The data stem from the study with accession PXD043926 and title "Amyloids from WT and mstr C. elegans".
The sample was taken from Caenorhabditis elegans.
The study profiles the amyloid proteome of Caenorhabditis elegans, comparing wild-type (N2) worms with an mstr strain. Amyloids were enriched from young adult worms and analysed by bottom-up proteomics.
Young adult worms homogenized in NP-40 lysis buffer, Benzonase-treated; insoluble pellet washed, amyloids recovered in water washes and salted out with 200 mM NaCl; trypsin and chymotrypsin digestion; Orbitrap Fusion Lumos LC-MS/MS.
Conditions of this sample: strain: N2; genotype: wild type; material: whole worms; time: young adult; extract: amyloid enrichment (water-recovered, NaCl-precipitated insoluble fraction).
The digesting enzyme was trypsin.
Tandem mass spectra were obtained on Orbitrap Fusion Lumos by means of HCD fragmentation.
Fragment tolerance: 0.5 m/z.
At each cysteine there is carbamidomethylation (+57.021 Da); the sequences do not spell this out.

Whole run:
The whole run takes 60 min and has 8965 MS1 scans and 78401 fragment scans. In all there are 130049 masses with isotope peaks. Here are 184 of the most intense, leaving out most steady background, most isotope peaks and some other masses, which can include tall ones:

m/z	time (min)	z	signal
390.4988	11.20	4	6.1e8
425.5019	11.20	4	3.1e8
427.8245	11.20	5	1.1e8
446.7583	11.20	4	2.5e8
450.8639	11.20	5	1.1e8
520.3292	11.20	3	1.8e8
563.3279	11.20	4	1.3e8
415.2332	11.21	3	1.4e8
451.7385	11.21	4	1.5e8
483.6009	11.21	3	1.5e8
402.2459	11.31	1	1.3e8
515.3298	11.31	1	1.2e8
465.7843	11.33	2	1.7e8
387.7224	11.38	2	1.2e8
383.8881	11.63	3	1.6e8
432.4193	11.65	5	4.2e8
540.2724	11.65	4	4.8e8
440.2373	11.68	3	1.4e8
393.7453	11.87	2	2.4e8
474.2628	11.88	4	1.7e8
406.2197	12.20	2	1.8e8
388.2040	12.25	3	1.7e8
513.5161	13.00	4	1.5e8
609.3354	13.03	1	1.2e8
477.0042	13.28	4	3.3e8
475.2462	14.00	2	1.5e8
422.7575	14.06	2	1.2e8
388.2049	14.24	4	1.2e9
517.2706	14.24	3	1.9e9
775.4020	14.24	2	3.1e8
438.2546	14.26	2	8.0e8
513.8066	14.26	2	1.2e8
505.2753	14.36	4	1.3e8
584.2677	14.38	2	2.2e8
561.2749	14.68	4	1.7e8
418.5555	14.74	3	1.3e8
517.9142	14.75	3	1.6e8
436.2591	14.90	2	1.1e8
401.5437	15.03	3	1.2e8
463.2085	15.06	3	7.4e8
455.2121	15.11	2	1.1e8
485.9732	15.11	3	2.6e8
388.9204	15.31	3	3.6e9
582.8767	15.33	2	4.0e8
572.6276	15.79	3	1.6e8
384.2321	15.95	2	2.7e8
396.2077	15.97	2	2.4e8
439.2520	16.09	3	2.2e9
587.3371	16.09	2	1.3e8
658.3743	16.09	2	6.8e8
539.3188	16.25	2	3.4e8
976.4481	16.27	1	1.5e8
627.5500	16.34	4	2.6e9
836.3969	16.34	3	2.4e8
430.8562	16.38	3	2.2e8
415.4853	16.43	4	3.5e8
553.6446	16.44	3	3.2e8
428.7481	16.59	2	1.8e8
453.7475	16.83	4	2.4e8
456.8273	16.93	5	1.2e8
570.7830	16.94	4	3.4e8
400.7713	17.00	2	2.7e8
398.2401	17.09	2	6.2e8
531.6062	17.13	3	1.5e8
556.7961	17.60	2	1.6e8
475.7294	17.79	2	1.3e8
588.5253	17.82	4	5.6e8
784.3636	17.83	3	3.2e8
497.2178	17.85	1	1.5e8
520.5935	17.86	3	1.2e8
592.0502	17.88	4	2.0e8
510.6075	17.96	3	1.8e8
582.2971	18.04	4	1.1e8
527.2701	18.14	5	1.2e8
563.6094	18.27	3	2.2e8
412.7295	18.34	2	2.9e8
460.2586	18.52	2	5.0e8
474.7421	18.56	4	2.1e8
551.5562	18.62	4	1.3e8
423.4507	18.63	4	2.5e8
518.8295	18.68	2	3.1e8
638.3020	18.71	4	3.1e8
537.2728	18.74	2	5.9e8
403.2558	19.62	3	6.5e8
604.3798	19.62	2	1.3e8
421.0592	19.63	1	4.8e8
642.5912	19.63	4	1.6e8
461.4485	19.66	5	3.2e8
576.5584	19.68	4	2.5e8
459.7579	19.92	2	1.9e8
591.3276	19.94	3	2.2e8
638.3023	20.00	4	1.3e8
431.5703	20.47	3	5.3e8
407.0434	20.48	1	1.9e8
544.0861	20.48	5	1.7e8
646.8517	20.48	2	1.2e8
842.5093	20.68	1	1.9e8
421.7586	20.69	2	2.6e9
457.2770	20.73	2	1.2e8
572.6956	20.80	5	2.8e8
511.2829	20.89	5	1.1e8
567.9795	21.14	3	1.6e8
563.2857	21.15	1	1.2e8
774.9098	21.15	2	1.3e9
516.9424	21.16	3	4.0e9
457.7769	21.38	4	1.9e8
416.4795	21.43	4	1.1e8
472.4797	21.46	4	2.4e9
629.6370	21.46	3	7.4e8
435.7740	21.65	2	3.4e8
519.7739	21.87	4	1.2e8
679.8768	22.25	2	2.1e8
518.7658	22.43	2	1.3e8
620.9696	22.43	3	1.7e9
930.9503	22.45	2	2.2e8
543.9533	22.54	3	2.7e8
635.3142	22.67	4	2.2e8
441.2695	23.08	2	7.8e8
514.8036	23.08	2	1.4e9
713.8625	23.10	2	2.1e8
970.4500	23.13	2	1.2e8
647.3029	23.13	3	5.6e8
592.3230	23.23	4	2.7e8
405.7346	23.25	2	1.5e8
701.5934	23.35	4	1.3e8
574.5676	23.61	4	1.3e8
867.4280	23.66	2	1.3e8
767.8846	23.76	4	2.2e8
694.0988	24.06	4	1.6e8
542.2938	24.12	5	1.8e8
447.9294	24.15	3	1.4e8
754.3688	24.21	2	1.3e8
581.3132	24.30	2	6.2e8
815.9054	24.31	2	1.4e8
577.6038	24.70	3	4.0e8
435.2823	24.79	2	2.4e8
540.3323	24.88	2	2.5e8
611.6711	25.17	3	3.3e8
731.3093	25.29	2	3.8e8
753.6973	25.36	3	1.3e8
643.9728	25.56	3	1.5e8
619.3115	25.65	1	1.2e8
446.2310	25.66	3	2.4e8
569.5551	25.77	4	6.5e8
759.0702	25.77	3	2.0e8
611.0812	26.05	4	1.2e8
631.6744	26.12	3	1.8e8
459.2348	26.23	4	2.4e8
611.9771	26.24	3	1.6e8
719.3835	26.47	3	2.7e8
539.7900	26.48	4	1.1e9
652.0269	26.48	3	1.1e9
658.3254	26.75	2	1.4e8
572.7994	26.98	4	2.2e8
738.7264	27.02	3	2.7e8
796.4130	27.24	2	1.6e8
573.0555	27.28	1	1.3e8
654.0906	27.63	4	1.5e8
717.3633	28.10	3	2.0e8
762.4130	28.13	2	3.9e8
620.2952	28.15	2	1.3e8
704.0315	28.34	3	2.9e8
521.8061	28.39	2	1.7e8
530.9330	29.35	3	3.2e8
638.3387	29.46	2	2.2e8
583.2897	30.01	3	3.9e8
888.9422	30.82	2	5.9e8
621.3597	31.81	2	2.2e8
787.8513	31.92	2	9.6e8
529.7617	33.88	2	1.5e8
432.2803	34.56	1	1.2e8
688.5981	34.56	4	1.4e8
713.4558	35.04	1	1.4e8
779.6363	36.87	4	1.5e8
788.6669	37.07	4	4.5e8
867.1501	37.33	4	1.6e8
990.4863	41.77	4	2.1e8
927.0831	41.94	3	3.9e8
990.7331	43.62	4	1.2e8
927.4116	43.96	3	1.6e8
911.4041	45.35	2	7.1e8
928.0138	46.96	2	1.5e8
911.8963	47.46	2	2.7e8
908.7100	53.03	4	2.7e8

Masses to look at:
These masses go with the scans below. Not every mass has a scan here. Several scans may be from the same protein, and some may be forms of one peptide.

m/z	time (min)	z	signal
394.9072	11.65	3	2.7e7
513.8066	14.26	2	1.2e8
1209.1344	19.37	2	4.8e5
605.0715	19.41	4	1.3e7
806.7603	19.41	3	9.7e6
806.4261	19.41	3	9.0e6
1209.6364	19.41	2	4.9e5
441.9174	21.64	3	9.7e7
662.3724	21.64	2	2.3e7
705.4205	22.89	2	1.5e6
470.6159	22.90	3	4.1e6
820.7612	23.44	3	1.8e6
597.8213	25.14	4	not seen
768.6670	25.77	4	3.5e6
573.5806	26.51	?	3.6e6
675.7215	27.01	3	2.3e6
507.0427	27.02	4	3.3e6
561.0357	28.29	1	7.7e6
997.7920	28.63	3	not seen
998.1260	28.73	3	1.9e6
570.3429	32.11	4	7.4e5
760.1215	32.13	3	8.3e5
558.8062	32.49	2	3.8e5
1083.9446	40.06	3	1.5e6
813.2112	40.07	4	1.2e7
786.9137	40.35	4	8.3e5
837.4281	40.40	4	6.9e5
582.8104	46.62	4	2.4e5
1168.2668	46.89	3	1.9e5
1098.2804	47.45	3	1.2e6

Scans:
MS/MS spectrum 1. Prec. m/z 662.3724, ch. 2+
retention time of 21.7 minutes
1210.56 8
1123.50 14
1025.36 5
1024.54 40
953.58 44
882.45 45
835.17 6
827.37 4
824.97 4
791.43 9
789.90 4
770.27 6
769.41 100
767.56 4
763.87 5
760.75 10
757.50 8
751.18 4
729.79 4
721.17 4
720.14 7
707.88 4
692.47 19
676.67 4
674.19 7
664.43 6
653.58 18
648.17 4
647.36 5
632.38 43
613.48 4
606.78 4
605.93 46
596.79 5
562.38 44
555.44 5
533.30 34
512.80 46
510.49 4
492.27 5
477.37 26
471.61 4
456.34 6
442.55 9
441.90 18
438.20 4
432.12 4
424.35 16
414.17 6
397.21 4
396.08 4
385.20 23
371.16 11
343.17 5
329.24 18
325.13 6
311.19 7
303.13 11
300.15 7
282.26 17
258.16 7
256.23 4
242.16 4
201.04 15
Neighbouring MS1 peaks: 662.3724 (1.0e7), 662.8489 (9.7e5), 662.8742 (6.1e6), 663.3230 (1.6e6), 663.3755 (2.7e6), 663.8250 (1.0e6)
Likeliest peptide: ISVAALHVTEGAR
Probability correct: 0.99
Protein: Large ribosomal subunit protein eL18 (rpl-18, O45946)
Peak annotations:
303.13 y3
432.12 y4
533.30 y5
632.38 y6
769.41 y7
385.20 y7^2+
882.45 y8
441.90 y8^2+
953.58 y9
477.37 y9^2+
1024.54 y10
512.80 y10^2+
1123.50 y11
562.38 y11^2+
1210.56 y12
605.93 y12^2+
201.04 b2
300.15 b3
371.16 b4
555.44 b6
692.47 b7
791.43 b8
282.26 b3-18
424.35 b5-18
343.17 a4
664.43 a7
653.58 precursor-18^2+
770.27 y7 13C
1025.36 y10 13C

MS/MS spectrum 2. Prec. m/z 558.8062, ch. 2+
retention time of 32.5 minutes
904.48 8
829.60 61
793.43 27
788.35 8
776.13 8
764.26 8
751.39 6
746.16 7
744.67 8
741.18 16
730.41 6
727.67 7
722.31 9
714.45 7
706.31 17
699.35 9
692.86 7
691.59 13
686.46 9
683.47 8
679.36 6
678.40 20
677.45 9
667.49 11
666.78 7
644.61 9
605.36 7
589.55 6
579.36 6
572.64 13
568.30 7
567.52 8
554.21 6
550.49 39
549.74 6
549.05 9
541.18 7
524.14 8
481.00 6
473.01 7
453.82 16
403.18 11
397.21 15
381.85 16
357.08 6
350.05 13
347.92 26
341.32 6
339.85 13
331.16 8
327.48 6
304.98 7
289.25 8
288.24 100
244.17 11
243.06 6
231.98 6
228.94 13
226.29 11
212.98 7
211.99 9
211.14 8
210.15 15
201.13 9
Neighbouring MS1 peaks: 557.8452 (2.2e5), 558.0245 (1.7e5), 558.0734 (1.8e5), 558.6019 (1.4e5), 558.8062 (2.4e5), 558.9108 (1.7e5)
Likeliest peptide: [-17.0265]-QVLDKFDLR
Probability correct: 0.99
Protein: Electron transfer flavoprotein-ubiquinone oxidoreductase, mitochondrial (let-721, Q11190)
Peak annotations:
288.24 y2
403.18 y3
678.40 y5
339.85 y5^2+
793.43 y6
397.21 y6^2+
453.82 y7^2+
211.14 b2
714.45 b6
829.60 b7
679.36 y5 13C

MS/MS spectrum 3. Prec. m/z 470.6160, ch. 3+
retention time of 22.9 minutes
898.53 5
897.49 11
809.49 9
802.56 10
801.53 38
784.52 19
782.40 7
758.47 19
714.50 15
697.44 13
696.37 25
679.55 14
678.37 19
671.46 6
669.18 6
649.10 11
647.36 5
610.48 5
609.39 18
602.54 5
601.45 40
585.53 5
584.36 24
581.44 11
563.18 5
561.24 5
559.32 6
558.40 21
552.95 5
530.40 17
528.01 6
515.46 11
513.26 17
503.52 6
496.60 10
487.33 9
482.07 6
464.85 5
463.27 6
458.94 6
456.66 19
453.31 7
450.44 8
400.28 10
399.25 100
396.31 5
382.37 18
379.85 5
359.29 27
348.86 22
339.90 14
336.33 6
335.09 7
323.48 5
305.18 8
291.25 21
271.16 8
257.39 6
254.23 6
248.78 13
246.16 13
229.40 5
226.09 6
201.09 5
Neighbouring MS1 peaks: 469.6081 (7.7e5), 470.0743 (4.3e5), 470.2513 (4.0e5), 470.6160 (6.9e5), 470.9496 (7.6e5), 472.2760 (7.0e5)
Likeliest peptide: NRQPLSLAK[+43.0058]LAR
Probability correct: 0.90
Protein: Large ribosomal subunit protein eL18 (rpl-18, O45946)
Peak annotations:
246.16 y2
359.29 y3
530.40 y4
601.45 y5
714.50 y6
801.53 y7
271.16 b2
399.25 b3
248.78 b4^2+
609.39 b5
305.18 b5^2+
696.37 b6
348.86 b6^2+
809.49 b7
584.36 y5-17
784.52 y7-17
254.23 b2-17
678.37 b6-18
339.90 b6-18^2+
396.31 b7-18^2+
581.44 a5
400.28 b3 13C
585.53 y5-17 13C
602.54 y5 13C
610.48 b5 13C
697.44 b6 13C
802.56 y7 13C

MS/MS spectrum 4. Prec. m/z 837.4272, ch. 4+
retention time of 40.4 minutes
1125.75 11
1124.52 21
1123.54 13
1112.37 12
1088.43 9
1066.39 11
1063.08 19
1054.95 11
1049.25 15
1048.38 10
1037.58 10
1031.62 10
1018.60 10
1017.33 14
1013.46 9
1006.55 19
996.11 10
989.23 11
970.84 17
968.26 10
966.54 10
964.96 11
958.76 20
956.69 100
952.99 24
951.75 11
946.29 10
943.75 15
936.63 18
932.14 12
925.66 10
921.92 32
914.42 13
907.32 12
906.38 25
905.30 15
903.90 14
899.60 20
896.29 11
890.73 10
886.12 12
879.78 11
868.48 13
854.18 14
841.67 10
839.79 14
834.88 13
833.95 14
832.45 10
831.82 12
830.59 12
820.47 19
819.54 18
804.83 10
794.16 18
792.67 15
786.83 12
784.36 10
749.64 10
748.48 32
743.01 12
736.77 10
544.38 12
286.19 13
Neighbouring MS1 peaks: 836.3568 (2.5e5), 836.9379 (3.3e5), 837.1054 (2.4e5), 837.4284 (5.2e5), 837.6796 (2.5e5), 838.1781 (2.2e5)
Likeliest peptide: ALNEGGFQSIPKLHFPGGCLVGCSAGFLNVAK with an M+1 precursor
Probability correct: 0.75
Other candidates: ALN[+0.9840]EGGFQSIPKLHFPGGCLVGCSAGFLNVAK 0.10
Protein: Electron transfer flavoprotein-ubiquinone oxidoreductase, mitochondrial (let-721, Q11190)
Peak annotations, taking the likeliest candidate:
544.38 y5
748.48 y7
819.54 y8
906.38 y9
1066.39 y10
1123.54 y11
854.18 y17^2+
996.11 y19^2+
1017.33 b10
820.47 b15^2+
1112.37 b21^2+
749.64 y7 13C
907.32 y9 13C

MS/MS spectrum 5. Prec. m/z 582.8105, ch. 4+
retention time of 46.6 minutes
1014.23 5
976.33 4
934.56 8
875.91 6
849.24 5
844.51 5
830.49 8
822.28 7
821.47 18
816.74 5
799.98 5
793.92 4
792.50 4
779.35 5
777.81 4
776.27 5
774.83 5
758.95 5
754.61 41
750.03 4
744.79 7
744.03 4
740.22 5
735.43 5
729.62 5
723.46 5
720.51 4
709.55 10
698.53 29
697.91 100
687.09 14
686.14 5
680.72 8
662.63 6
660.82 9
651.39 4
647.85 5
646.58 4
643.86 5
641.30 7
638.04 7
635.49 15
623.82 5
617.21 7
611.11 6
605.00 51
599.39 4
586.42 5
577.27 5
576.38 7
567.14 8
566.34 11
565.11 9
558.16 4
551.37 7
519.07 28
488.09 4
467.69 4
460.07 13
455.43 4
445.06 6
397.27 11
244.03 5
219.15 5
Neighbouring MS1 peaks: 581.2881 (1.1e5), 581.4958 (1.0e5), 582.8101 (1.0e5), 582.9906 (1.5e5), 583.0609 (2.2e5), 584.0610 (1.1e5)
Likeliest peptide: AAKPPLGWIWGDFFRPWQR
Probability correct: 0.99
Protein: Large ribosomal subunit protein uL15m (mrpl-15, Q9BPN6)
Peak annotations:
586.42 y4
519.07 y7^2+
605.00 y9^2+
697.91 y10^2+
754.61 y11^2+
875.91 y13^2+
687.09 y16^3+
635.49 b7
821.47 b8
934.56 b9
720.51 b13^2+
793.92 b14^2+
822.28 b8 13C

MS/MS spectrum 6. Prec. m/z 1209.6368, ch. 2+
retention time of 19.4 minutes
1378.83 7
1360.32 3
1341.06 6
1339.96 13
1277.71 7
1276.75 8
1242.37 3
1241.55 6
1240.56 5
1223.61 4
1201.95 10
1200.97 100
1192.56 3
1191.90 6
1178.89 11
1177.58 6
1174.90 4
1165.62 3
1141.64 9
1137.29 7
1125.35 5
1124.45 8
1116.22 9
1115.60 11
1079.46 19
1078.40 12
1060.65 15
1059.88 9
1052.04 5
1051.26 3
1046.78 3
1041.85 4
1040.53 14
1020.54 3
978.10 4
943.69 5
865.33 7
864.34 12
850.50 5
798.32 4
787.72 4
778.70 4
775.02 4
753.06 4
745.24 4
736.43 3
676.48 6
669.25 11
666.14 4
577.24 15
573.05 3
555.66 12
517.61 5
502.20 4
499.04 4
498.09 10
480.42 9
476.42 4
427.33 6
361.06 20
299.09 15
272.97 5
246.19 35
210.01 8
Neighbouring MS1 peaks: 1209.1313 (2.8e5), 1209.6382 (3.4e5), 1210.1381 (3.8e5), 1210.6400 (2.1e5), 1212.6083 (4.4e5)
Likeliest peptide: AVQKAGNENKTVVTLSTVTDDAR with an M+1 precursor
Probability correct: 0.99
Protein: Large ribosomal subunit protein eL18 (rpl-18, O45946)
Peak annotations:
246.19 y2
361.06 y3
577.24 y5
676.48 y6
864.34 y8
1078.40 y10
1177.58 y11
1276.75 y12
1059.88 y20^2+
299.09 b3
427.33 b4
498.09 b5
669.25 b7
798.32 b8
1040.53 b10
1141.64 b11
1240.56 b12
1339.96 b13
480.42 b5-18
1223.61 b12-17
1124.45 b11-17 or y21^2+
1200.97 precursor-17^2+
499.04 b5 13C
865.33 y8 13C
1277.71 y12 13C
1341.06 b13 13C

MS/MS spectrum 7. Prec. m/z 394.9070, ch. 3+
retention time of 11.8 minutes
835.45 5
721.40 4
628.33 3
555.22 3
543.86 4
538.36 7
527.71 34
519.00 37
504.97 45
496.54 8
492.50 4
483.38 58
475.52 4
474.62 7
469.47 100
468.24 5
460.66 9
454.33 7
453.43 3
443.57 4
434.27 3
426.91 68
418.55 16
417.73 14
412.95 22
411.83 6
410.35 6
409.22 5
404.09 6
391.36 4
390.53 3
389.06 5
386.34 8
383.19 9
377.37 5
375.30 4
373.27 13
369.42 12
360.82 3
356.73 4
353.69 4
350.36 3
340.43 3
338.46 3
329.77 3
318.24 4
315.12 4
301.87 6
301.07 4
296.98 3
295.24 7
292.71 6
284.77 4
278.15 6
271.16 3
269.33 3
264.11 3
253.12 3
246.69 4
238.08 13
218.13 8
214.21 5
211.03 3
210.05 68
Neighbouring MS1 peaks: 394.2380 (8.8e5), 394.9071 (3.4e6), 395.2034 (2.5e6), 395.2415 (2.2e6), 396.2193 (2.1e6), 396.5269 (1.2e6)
Likeliest peptide: RNRQPLSLAK
Probability correct: 0.98
Protein: Large ribosomal subunit protein eL18 (rpl-18, O45946)
Peak annotations:
218.13 y2
210.05 y4^2+
628.33 y6
271.16 b2
555.22 b4
383.19 b6^2+
426.91 b7^2+
483.38 b8^2+
519.00 b9^2+
504.97 y9-18^2+
417.73 b7-18^2+
418.55 b7-17^2+ or y4

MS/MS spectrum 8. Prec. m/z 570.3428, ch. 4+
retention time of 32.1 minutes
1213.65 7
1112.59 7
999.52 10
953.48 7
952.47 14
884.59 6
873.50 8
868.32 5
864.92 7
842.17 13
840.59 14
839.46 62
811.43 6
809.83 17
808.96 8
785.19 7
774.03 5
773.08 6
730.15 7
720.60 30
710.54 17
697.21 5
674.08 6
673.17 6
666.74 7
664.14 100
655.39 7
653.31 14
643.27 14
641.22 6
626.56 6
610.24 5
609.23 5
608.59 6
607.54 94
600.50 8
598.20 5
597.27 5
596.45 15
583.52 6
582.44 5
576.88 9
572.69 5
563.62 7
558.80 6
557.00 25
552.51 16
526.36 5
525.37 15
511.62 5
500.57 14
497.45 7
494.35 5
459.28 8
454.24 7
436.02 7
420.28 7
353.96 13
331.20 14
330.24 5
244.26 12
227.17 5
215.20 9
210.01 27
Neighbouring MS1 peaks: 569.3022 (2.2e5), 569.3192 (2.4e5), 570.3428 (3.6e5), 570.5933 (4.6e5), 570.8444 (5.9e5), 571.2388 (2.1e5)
Likeliest peptide: ARILAAGGEIITLDQLALKSPK
Probability correct: 0.99
Protein: Large ribosomal subunit protein eL18 (rpl-18, O45946)
Peak annotations:
244.26 y2
331.20 y3
459.28 y4
643.27 y6
884.59 y8
999.52 y9
500.57 y9^2+
1112.59 y10
557.00 y10^2+
1213.65 y11
607.54 y11^2+
664.14 y12^2+
720.60 y13^2+
785.19 y14^2+
842.17 y16^2+
454.24 b4
525.37 b5
596.45 b6
653.31 b7
710.54 b8
839.46 b9
420.28 b9^2+
952.47 b10
227.17 y2-17
210.01 b2-18
809.83 b16-18^2+ or b16-17^2+
526.36 b5 13C
597.27 b6 13C
840.59 b9 13C
953.48 b10 13C

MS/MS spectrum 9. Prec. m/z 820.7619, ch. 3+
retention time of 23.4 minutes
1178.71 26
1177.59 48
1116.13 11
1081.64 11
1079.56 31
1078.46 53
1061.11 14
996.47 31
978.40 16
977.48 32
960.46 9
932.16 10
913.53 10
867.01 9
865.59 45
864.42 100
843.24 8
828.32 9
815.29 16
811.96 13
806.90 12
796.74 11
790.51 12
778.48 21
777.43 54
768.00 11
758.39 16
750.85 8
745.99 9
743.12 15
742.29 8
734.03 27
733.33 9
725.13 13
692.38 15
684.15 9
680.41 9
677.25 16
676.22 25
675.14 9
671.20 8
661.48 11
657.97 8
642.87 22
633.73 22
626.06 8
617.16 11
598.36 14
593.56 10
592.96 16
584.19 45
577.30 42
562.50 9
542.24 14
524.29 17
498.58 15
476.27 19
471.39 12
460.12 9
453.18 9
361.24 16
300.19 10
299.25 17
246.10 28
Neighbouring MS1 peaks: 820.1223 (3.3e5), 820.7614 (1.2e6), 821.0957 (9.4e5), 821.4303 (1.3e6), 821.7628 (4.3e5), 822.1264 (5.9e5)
Likeliest peptide: AVQK[+43.0058]AGNENKTVVTLSTVTDDAR
Probability correct: 0.80
Other candidates: AVQKAGNENK[+43.0058]TVVTLSTVTDDAR 0.10
Protein: Large ribosomal subunit protein eL18 (rpl-18, O45946)
Peak annotations, taking the likeliest candidate:
246.10 y2
361.24 y3
476.27 y4
577.30 y5
676.22 y6
777.43 y7
864.42 y8
977.48 y9
1078.46 y10
1177.59 y11
932.16 y17^2+
996.47 y19^2+
1081.64 y20^2+
299.25 b3
598.36 b6
592.96 b11^2+
524.29 b5-17
960.46 y18^2+ or y9-17
778.48 y7 13C
865.59 y8 13C
978.40 y9 13C
1079.56 y10 13C
1178.71 y11 13C

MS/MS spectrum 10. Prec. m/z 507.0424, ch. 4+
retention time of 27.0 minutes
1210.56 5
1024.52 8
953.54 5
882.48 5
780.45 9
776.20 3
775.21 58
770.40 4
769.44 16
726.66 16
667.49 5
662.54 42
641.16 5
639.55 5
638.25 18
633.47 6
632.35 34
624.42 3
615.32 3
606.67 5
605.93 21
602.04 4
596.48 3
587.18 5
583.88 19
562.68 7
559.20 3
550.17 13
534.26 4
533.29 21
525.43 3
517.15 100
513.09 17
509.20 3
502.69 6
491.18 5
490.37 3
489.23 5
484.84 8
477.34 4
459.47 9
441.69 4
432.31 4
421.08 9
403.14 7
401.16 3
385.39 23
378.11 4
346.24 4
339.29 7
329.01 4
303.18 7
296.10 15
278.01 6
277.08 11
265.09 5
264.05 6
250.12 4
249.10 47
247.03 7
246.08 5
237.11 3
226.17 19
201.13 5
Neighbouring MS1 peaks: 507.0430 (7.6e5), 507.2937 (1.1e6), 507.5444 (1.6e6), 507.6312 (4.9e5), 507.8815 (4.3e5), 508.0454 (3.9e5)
Compared with scan 1, the neutral mass is about 701.41 Da heavier. The peaks in common include that scan's y6, y7, y7^2+, y8, y9, y10, y10^2+ and y12^2+.
Likeliest peptide: LYTVPKISVAALHVTEGAR
Probability correct: 0.99
Protein: Large ribosomal subunit protein eL18 (rpl-18, O45946)
Peak annotations:
246.08 y2
303.18 y3
432.31 y4
533.29 y5
632.35 y6
769.44 y7
385.39 y7^2+
882.48 y8
953.54 y9
1024.52 y10
513.09 y10^2+
605.93 y12^2+
662.54 y13^2+
726.66 y14^2+
775.21 y15^2+
517.15 y15^3+
550.17 y16^3+
583.88 y17^3+
638.25 y18^3+
277.08 b2
615.32 y6-17
249.10 a2
534.26 y5 13C
633.47 y6 13C
770.40 y7 13C

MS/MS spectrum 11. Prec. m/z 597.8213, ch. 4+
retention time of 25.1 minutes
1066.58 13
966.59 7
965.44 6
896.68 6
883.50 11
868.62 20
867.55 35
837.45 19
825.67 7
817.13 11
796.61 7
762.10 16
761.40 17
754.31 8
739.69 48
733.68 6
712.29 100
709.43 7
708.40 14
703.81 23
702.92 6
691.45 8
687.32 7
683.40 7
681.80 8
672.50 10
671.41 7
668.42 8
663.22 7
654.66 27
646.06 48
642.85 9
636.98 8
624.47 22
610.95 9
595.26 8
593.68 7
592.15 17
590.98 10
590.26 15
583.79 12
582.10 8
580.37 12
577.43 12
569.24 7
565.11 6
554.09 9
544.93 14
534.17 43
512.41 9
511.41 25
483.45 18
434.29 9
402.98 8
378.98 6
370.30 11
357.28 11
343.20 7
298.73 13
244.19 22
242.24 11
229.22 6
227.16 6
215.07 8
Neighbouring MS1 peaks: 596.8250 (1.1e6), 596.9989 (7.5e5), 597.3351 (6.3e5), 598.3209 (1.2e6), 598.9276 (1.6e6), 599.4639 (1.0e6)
Likeliest peptide: IRQLLDQVDQITKEQNYQR
Probability correct: 0.99
Protein: GOLD domain-containing protein (tmed-4, Q9U1Z4)
Peak annotations:
580.37 y4
708.40 y5
837.45 y6
965.44 y7
1066.58 y8
534.17 y8^2+
590.26 y9^2+
654.66 y10^2+
761.40 y12^2+
825.67 y13^2+
511.41 b4
624.47 b5
739.69 b6
867.55 b7
434.29 b7^2+
966.59 b8
691.45 y5-17
702.92 y11-18^2+
242.24 a2
370.30 a3 or b6^2+
483.45 y7^2+ or a4
712.29 y11^2+ or b12^2+
512.41 b4 13C
709.43 y5 13C
868.62 b7 13C

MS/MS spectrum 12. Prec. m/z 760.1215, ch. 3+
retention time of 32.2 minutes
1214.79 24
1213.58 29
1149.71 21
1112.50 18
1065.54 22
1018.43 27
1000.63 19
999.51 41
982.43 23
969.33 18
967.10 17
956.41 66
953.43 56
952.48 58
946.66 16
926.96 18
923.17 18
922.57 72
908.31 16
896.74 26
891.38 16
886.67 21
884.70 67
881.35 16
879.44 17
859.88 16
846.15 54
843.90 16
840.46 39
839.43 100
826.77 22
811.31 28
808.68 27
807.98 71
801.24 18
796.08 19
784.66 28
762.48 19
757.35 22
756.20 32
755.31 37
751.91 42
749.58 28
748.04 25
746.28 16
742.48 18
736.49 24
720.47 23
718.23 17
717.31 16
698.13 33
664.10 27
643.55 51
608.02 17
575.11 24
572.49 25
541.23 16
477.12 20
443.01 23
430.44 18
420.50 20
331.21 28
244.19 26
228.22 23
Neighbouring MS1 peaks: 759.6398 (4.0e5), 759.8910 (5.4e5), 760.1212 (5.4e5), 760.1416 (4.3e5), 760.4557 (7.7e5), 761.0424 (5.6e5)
Same neutral mass as scan 8, at another charge and at about the same time. Recurring here: scan 8's y3, y6, y8, y9, y10, y11, y12^2+ and y13^2+.
Likeliest peptide: ARILAAGGEIITLDQLALKSPK
Probability correct: 0.99
Protein: Large ribosomal subunit protein eL18 (rpl-18, O45946)
Peak annotations:
244.19 y2
331.21 y3
572.49 y5
643.55 y6
884.70 y8
999.51 y9
1112.50 y10
1213.58 y11
664.10 y12^2+
720.47 y13^2+
228.22 b2
839.43 b9
420.50 b9^2+
952.48 b10
1065.54 b11
698.13 b14^2+
1018.43 b20^2+
982.43 y9-17
443.01 y8^2+ or y12^3+
840.46 b9 13C
1000.63 y9 13C

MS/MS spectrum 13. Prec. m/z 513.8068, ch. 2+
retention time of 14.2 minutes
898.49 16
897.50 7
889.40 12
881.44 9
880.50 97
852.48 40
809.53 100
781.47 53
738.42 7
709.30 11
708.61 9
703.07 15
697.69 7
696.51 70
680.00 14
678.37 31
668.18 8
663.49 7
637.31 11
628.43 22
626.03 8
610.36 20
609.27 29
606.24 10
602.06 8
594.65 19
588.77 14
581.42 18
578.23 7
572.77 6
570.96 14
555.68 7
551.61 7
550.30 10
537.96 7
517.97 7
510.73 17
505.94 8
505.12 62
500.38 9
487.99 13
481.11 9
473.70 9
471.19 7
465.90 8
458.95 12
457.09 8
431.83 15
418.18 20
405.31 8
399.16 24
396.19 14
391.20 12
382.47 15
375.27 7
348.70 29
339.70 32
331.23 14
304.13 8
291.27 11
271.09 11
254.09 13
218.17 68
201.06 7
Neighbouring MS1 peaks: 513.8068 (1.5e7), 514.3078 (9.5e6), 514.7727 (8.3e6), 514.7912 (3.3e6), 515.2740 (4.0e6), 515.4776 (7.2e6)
Relative to scan 7, this peptide measures about 156.10 Da lighter. The peaks in common include scan 7's y2 and y6. Shifted by that mass, divided by the ion's charge: scan 7's b4 to 399.16 (b3 here), b8^2+ to 405.31 (b7^2+ here).
Likeliest peptide: NRQPLSLAK
Probability correct: 0.99
Protein: Large ribosomal subunit protein eL18 (rpl-18, O45946)
Peak annotations:
218.17 y2
331.23 y3
418.18 y4
628.43 y6
457.09 y8^2+
271.09 b2
399.16 b3
609.27 b5
696.51 b6
809.53 b7
405.31 b7^2+
880.50 b8
738.42 y7-18
254.09 b2-17
678.37 b6-18
505.12 precursor-18^2+
697.69 b6 13C
881.44 b8 13C

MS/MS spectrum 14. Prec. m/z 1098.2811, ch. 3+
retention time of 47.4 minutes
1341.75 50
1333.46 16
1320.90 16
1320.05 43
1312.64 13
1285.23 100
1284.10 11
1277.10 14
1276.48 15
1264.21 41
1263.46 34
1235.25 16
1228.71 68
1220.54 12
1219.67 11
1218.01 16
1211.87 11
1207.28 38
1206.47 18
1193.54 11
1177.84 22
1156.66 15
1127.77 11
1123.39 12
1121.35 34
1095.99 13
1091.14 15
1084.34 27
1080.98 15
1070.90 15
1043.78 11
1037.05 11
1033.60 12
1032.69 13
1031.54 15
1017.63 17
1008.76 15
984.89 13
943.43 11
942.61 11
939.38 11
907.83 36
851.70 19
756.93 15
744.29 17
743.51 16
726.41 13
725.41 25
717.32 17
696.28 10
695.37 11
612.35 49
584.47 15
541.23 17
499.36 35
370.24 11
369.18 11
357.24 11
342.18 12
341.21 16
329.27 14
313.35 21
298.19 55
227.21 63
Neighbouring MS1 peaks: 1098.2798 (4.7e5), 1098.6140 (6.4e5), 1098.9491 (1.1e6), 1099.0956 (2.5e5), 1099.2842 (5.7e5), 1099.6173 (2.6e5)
Likeliest peptide: ILAAGGEIITLDQLALKSPK[+43.0058]GENTVFLQGPR
Probability correct: 0.30
Protein: Large ribosomal subunit protein eL18 (rpl-18, O45946), if the peptide is right
Peak annotations:
329.27 y3
717.32 y6
1031.54 y9
743.51 y13^2+
907.83 y16^2+
1121.35 y20^2+
1177.84 y21^2+
1341.75 y24^2+
227.21 b2
298.19 b3
369.18 b4
612.35 b7
725.41 b8
341.21 a4
726.41 b8 13C

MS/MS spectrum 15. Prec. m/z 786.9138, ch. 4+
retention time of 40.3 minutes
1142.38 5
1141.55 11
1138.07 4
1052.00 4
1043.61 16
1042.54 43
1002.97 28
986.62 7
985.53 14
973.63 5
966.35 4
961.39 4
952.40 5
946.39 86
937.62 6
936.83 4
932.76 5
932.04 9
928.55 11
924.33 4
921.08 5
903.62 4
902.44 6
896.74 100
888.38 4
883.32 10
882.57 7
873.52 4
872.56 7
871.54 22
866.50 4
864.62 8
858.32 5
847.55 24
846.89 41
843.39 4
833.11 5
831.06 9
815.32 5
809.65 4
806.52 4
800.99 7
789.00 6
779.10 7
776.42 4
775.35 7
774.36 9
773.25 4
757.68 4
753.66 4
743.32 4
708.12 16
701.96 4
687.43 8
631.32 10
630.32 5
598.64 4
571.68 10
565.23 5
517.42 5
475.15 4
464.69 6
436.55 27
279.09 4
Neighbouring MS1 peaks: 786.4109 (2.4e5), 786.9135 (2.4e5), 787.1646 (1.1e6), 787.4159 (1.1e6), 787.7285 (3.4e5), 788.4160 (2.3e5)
Likeliest peptide: WKDVDLARESDVYDVVIVGGGPSGLSAAIR
Probability correct: 0.99
Protein: Electron transfer flavoprotein-ubiquinone oxidoreductase, mitochondrial (let-721, Q11190)
Peak annotations:
517.42 y5
630.32 y6
687.43 y7
774.36 y8
871.54 y9
436.55 y9^2+
928.55 y10
985.53 y11
1042.54 y12
1141.55 y13
708.12 b12^2+
846.89 b14^2+
896.74 b15^2+
946.39 b16^2+
631.32 b16^3+
1002.97 b17^2+
1052.00 b18^2+
872.56 y9 13C
986.62 y11 13C
1043.61 y12 13C
1142.38 y13 13C

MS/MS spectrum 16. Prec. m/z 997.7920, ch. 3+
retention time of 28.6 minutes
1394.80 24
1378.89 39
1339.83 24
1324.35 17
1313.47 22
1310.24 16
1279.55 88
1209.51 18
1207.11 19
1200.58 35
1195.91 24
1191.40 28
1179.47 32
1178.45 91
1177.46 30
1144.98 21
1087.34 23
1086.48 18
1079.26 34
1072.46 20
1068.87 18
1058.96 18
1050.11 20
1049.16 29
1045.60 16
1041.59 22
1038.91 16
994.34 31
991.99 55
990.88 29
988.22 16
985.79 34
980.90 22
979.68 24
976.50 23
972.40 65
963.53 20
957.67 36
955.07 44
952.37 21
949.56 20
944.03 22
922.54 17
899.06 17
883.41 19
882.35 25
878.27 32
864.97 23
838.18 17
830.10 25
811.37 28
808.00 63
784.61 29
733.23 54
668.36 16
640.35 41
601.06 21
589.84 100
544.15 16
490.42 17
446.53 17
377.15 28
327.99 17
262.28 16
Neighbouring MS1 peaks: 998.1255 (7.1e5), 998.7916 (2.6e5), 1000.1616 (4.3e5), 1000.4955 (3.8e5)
Likeliest peptide: TCDIKDPQQNINWVTPEGGGGPKYEGM
Probability correct: 0.99
Protein: Electron transfer flavoprotein-ubiquinone oxidoreductase, mitochondrial (let-721, Q11190)
Peak annotations:
838.18 y8
952.37 y10
1178.45 y12
589.84 y12^2+
1279.55 y13
640.35 y13^2+
377.15 b3
733.23 b6
1086.48 b9
1200.58 b10
1313.47 b11
1049.16 b18^2+
601.06 b10^2+ or b5-17
991.99 precursor-18^3+
1179.47 y12 13C

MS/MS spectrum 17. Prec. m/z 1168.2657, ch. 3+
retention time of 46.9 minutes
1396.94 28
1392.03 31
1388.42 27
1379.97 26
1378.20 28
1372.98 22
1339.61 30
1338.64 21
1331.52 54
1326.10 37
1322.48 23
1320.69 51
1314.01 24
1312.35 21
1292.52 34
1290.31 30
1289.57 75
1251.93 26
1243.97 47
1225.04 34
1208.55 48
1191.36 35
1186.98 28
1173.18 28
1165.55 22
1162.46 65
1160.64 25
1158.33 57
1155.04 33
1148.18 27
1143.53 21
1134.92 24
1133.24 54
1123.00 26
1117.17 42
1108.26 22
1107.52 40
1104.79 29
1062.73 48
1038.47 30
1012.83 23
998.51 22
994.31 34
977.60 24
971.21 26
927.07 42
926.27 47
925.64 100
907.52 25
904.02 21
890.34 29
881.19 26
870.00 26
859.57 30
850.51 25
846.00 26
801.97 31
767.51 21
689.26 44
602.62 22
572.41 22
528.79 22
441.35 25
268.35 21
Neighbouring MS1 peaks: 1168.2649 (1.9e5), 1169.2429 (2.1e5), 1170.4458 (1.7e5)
Likeliest peptide: unknown

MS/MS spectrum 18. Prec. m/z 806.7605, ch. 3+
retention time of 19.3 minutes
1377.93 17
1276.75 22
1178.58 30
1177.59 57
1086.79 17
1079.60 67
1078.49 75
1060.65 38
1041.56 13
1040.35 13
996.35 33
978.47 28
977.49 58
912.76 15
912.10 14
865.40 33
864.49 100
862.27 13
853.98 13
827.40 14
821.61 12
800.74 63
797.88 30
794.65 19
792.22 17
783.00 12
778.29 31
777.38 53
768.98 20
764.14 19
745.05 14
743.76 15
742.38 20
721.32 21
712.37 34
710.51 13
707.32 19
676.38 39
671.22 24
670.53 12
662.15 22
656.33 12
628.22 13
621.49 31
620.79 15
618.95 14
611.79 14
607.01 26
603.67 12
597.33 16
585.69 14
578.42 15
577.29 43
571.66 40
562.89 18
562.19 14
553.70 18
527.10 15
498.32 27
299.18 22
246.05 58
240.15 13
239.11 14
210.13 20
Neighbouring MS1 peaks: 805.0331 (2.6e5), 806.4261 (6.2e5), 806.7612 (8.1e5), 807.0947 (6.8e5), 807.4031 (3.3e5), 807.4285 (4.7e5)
Likeliest peptide: AVQKAGNENKTVVTLSTVTDDAR with an M+1 precursor
Probability correct: 0.95
Protein: Large ribosomal subunit protein eL18 (rpl-18, O45946)
Peak annotations:
246.05 y2
577.29 y5
676.38 y6
777.38 y7
864.49 y8
977.49 y9
1078.49 y10
1177.59 y11
1276.75 y12
996.35 y19^2+
707.32 y20^3+
783.00 y22^3+
299.18 b3
498.32 b5
571.66 b11^2+
620.79 b12^2+
670.53 b13^2+
721.32 b14^2+
1086.79 b21^2+
912.10 b18-18^2+
800.74 precursor-18^3+
578.42 y5 13C
778.29 y7 13C
865.40 y8 13C
978.47 y9 13C
1178.58 y11 13C

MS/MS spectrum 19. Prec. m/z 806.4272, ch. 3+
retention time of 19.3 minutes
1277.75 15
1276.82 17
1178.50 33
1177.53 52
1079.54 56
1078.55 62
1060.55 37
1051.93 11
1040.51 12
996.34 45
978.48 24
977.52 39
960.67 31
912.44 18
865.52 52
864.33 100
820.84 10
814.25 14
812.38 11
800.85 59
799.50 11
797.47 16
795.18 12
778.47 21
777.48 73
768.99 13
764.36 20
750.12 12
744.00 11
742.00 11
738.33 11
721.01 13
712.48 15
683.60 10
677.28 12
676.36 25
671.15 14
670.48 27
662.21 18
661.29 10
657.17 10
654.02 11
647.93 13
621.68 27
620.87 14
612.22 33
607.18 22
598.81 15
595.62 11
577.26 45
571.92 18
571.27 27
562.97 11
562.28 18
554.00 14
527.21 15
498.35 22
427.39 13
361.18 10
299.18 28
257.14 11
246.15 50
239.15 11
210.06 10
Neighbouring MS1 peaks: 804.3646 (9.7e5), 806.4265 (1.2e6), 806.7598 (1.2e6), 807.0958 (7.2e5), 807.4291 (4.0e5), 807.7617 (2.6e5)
Likeliest peptide: AVQKAGNENKTVVTLSTVTDDAR
Probability correct: 0.99
Protein: Large ribosomal subunit protein eL18 (rpl-18, O45946)
Peak annotations:
246.15 y2
361.18 y3
577.26 y5
676.36 y6
864.33 y8
977.52 y9
1078.55 y10
1177.53 y11
1276.82 y12
960.67 y18^2+
996.34 y19^2+
1060.55 y20^2+
299.18 b3
427.39 b4
498.35 b5
912.44 b9
1040.51 b10
571.27 b11^2+
620.87 b12^2+
670.48 b13^2+
721.01 b14^2+
820.84 b16^2+
562.28 b11-18^2+
777.48 y7 or b15^2+
677.28 y6 13C
865.52 y8 13C
978.48 y9 13C
1178.50 y11 13C
1277.75 y12 13C

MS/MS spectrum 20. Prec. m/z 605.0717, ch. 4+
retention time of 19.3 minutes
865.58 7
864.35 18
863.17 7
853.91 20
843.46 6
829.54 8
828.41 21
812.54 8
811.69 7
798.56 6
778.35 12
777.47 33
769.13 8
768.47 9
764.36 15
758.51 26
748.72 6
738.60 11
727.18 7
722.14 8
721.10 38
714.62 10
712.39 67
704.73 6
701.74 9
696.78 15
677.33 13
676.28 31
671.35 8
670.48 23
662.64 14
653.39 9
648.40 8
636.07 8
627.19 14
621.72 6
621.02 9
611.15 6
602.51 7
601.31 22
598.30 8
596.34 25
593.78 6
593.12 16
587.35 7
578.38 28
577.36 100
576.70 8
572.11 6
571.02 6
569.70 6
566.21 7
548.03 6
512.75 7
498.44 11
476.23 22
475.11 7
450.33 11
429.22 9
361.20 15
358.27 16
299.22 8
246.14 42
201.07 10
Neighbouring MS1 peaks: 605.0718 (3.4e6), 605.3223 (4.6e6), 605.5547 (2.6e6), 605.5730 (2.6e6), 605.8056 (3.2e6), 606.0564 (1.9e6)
The same neutral mass as scan 19, in a different charge state and at about the same time. The peaks in common include scan 19's b12^2+, b13^2+, b14^2+, y2, y3, y5, y6 and y8.
Likeliest peptide: AVQKAGNENKTVVTLSTVTDDAR
Probability correct: 0.99
Protein: Large ribosomal subunit protein eL18 (rpl-18, O45946)
Peak annotations:
246.14 y2
361.20 y3
476.23 y4
577.36 y5
676.28 y6
864.35 y8
299.22 b3
498.44 b5
798.56 b8
621.02 b12^2+
670.48 b13^2+
721.10 b14^2+
768.47 b15-18^2+
712.39 b14-18^2+ or b14-17^2+
777.47 y7 or b15^2+
578.38 y5 13C
677.33 y6 13C

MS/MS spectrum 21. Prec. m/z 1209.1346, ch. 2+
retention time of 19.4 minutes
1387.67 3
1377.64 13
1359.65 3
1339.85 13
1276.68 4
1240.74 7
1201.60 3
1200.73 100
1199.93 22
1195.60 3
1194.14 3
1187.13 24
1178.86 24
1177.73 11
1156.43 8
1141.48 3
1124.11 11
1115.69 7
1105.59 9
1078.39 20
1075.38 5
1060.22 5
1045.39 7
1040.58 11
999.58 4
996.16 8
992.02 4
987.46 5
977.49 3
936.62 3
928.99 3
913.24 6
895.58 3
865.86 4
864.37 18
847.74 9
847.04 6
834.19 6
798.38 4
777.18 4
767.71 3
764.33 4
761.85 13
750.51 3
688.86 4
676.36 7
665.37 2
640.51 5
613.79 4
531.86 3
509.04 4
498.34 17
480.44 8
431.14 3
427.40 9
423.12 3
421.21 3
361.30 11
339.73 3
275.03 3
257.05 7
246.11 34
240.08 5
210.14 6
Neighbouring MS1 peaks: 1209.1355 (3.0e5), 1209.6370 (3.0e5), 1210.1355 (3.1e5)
The same neutral mass as scan 20, in a different charge state and at about the same time. Recurring here: that scan's b5, b8, y2, y3, y6 and y8.
Likeliest peptide: AVQKAGNENKTVVTLSTVTDDAR
Probability correct: 0.99
Protein: Large ribosomal subunit protein eL18 (rpl-18, O45946)
Peak annotations:
246.11 y2
361.30 y3
676.36 y6
864.37 y8
977.49 y9
1078.39 y10
1177.73 y11
1276.68 y12
1377.64 y13
996.16 y19^2+
1060.22 y20^2+
1124.11 y21^2+
427.40 b4
498.34 b5
798.38 b8
1040.58 b10
1141.48 b11
1240.74 b12
1339.85 b13
1359.65 y13-18
480.44 b5-18
895.58 b9-17
1199.93 precursor-18^2+

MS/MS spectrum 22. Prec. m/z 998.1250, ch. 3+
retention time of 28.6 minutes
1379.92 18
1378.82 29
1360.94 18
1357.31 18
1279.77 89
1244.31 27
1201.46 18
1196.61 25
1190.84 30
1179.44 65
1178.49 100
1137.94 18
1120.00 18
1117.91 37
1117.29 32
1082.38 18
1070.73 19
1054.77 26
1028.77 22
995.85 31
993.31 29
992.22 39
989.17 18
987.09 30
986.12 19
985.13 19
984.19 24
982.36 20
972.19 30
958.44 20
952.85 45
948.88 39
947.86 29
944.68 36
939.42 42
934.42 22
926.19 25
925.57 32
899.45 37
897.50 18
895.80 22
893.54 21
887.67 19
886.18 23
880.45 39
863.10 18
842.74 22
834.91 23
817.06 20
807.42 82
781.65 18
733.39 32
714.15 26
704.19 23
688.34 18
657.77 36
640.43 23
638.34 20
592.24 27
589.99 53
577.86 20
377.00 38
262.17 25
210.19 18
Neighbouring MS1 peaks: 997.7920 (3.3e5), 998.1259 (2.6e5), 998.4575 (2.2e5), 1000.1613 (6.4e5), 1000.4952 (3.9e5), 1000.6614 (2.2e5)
Likeliest peptide: TCDIKDPQQNINWVTPEGGGGPKYEGM with an M+1 precursor
Probability correct: 0.85
Protein: Electron transfer flavoprotein-ubiquinone oxidoreductase, mitochondrial (let-721, Q11190)
Peak annotations:
781.65 y7
1178.49 y12
589.99 y12^2+
1279.77 y13
640.43 y13^2+
1378.82 y14
834.91 y23^3+
262.17 b2
377.00 b3
733.39 b6
958.44 b8
657.77 b11^2+
807.42 b13^2+
934.42 y10-18
887.67 y17-18^2+
992.22 precursor-18^3+
1179.44 y12 13C
1379.92 y14 13C

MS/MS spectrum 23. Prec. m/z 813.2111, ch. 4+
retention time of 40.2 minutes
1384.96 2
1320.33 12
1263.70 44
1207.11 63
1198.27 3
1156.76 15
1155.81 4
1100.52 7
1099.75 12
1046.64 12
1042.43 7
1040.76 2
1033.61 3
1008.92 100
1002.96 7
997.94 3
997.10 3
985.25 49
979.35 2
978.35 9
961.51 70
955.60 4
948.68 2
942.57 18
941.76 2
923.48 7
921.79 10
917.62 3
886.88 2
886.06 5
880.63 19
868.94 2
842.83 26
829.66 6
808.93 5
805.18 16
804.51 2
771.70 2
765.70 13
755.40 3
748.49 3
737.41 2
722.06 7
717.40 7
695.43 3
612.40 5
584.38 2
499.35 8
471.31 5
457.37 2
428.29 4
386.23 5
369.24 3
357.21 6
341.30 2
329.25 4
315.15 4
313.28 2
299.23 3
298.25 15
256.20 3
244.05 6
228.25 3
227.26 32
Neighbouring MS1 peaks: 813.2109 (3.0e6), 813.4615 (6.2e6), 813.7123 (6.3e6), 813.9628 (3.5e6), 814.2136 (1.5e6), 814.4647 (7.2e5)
Likeliest peptide: ILAAGGEIITLDQLALKSPKGENTVFLQGPR
Probability correct: 0.99
Protein: Large ribosomal subunit protein eL18 (rpl-18, O45946)
Peak annotations:
329.25 y3
457.37 y4
717.40 y6
917.62 y8
722.06 y13^2+
829.66 y15^2+
886.06 y16^2+
921.79 y17^2+
978.35 y18^2+
1099.75 y20^2+
1207.11 y22^2+
805.18 y22^3+
1263.70 y23^2+
842.83 y23^3+
880.63 y24^3+
942.57 y26^3+
961.51 y27^3+
985.25 y28^3+
1008.92 y29^3+
1046.64 y30^3+
227.26 b2
298.25 b3
369.24 b4
612.40 b7
765.70 y14^2+ or y21-17^3+

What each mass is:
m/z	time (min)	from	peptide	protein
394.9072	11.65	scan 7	RNRQPLSLAK	rpl-18
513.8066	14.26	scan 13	NRQPLSLAK	rpl-18
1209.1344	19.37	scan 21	AVQKAGNENKTVVTLSTVTDDAR	rpl-18
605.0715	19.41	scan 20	AVQKAGNENKTVVTLSTVTDDAR	rpl-18
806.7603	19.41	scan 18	AVQKAGNENKTVVTLSTVTDDAR with an M+1 precursor	rpl-18
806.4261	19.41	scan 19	AVQKAGNENKTVVTLSTVTDDAR	rpl-18
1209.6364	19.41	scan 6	AVQKAGNENKTVVTLSTVTDDAR with an M+1 precursor	rpl-18
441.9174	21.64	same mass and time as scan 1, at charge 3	ISVAALHVTEGAR	rpl-18
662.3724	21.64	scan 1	ISVAALHVTEGAR	rpl-18
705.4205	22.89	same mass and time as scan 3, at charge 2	NRQPLSLAK[+43.0058]LAR	rpl-18
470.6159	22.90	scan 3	NRQPLSLAK[+43.0058]LAR	rpl-18
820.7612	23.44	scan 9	AVQK[+43.0058]AGNENKTVVTLSTVTDDAR (site uncertain)	rpl-18
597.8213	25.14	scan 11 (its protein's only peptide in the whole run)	IRQLLDQVDQITKEQNYQR	tmed-4 (rests on one peptide)
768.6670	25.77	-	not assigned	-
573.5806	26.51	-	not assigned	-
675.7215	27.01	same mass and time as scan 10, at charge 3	LYTVPKISVAALHVTEGAR	rpl-18
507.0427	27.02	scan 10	LYTVPKISVAALHVTEGAR	rpl-18
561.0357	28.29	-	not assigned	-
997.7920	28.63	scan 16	TCDIKDPQQNINWVTPEGGGGPKYEGM	let-721
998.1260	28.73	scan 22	TCDIKDPQQNINWVTPEGGGGPKYEGM with an M+1 precursor	let-721
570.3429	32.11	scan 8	ARILAAGGEIITLDQLALKSPK	rpl-18
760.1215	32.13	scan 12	ARILAAGGEIITLDQLALKSPK	rpl-18
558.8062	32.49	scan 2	[-17.0265]-QVLDKFDLR	let-721
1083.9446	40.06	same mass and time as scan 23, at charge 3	ILAAGGEIITLDQLALKSPKGENTVFLQGPR	rpl-18
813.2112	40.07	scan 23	ILAAGGEIITLDQLALKSPKGENTVFLQGPR	rpl-18
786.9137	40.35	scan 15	WKDVDLARESDVYDVVIVGGGPSGLSAAIR	let-721
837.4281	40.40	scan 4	ALNEGGFQSIPKLHFPGGCLVGCSAGFLNVAK with an M+1 precursor (uncertain)	let-721
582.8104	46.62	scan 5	AAKPPLGWIWGDFFRPWQR	mrpl-15
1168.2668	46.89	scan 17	not assigned	-
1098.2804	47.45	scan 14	ILAAGGEIITLDQLALKSPK[+43.0058]GENTVFLQGPR (only a guess)	rpl-18, if the peptide is right

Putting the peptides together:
- Scans 1, 3, 6, 7, 8, 9, 10, 12, 13, 18, 19, 20, 21 and 23: 8 peptides of Large ribosomal subunit protein eL18 (rpl-18, O45946). These scans cover residues 56-143 of its 188 residues. Scan 14 may belong here too.
- Scans 2, 4, 15, 16 and 22: 4 peptides of Electron transfer flavoprotein-ubiquinone oxidoreductase, mitochondrial (let-721, Q11190). These scans cover residues 39-68, 237-245, 346-377 and 571-597 of its 597 residues.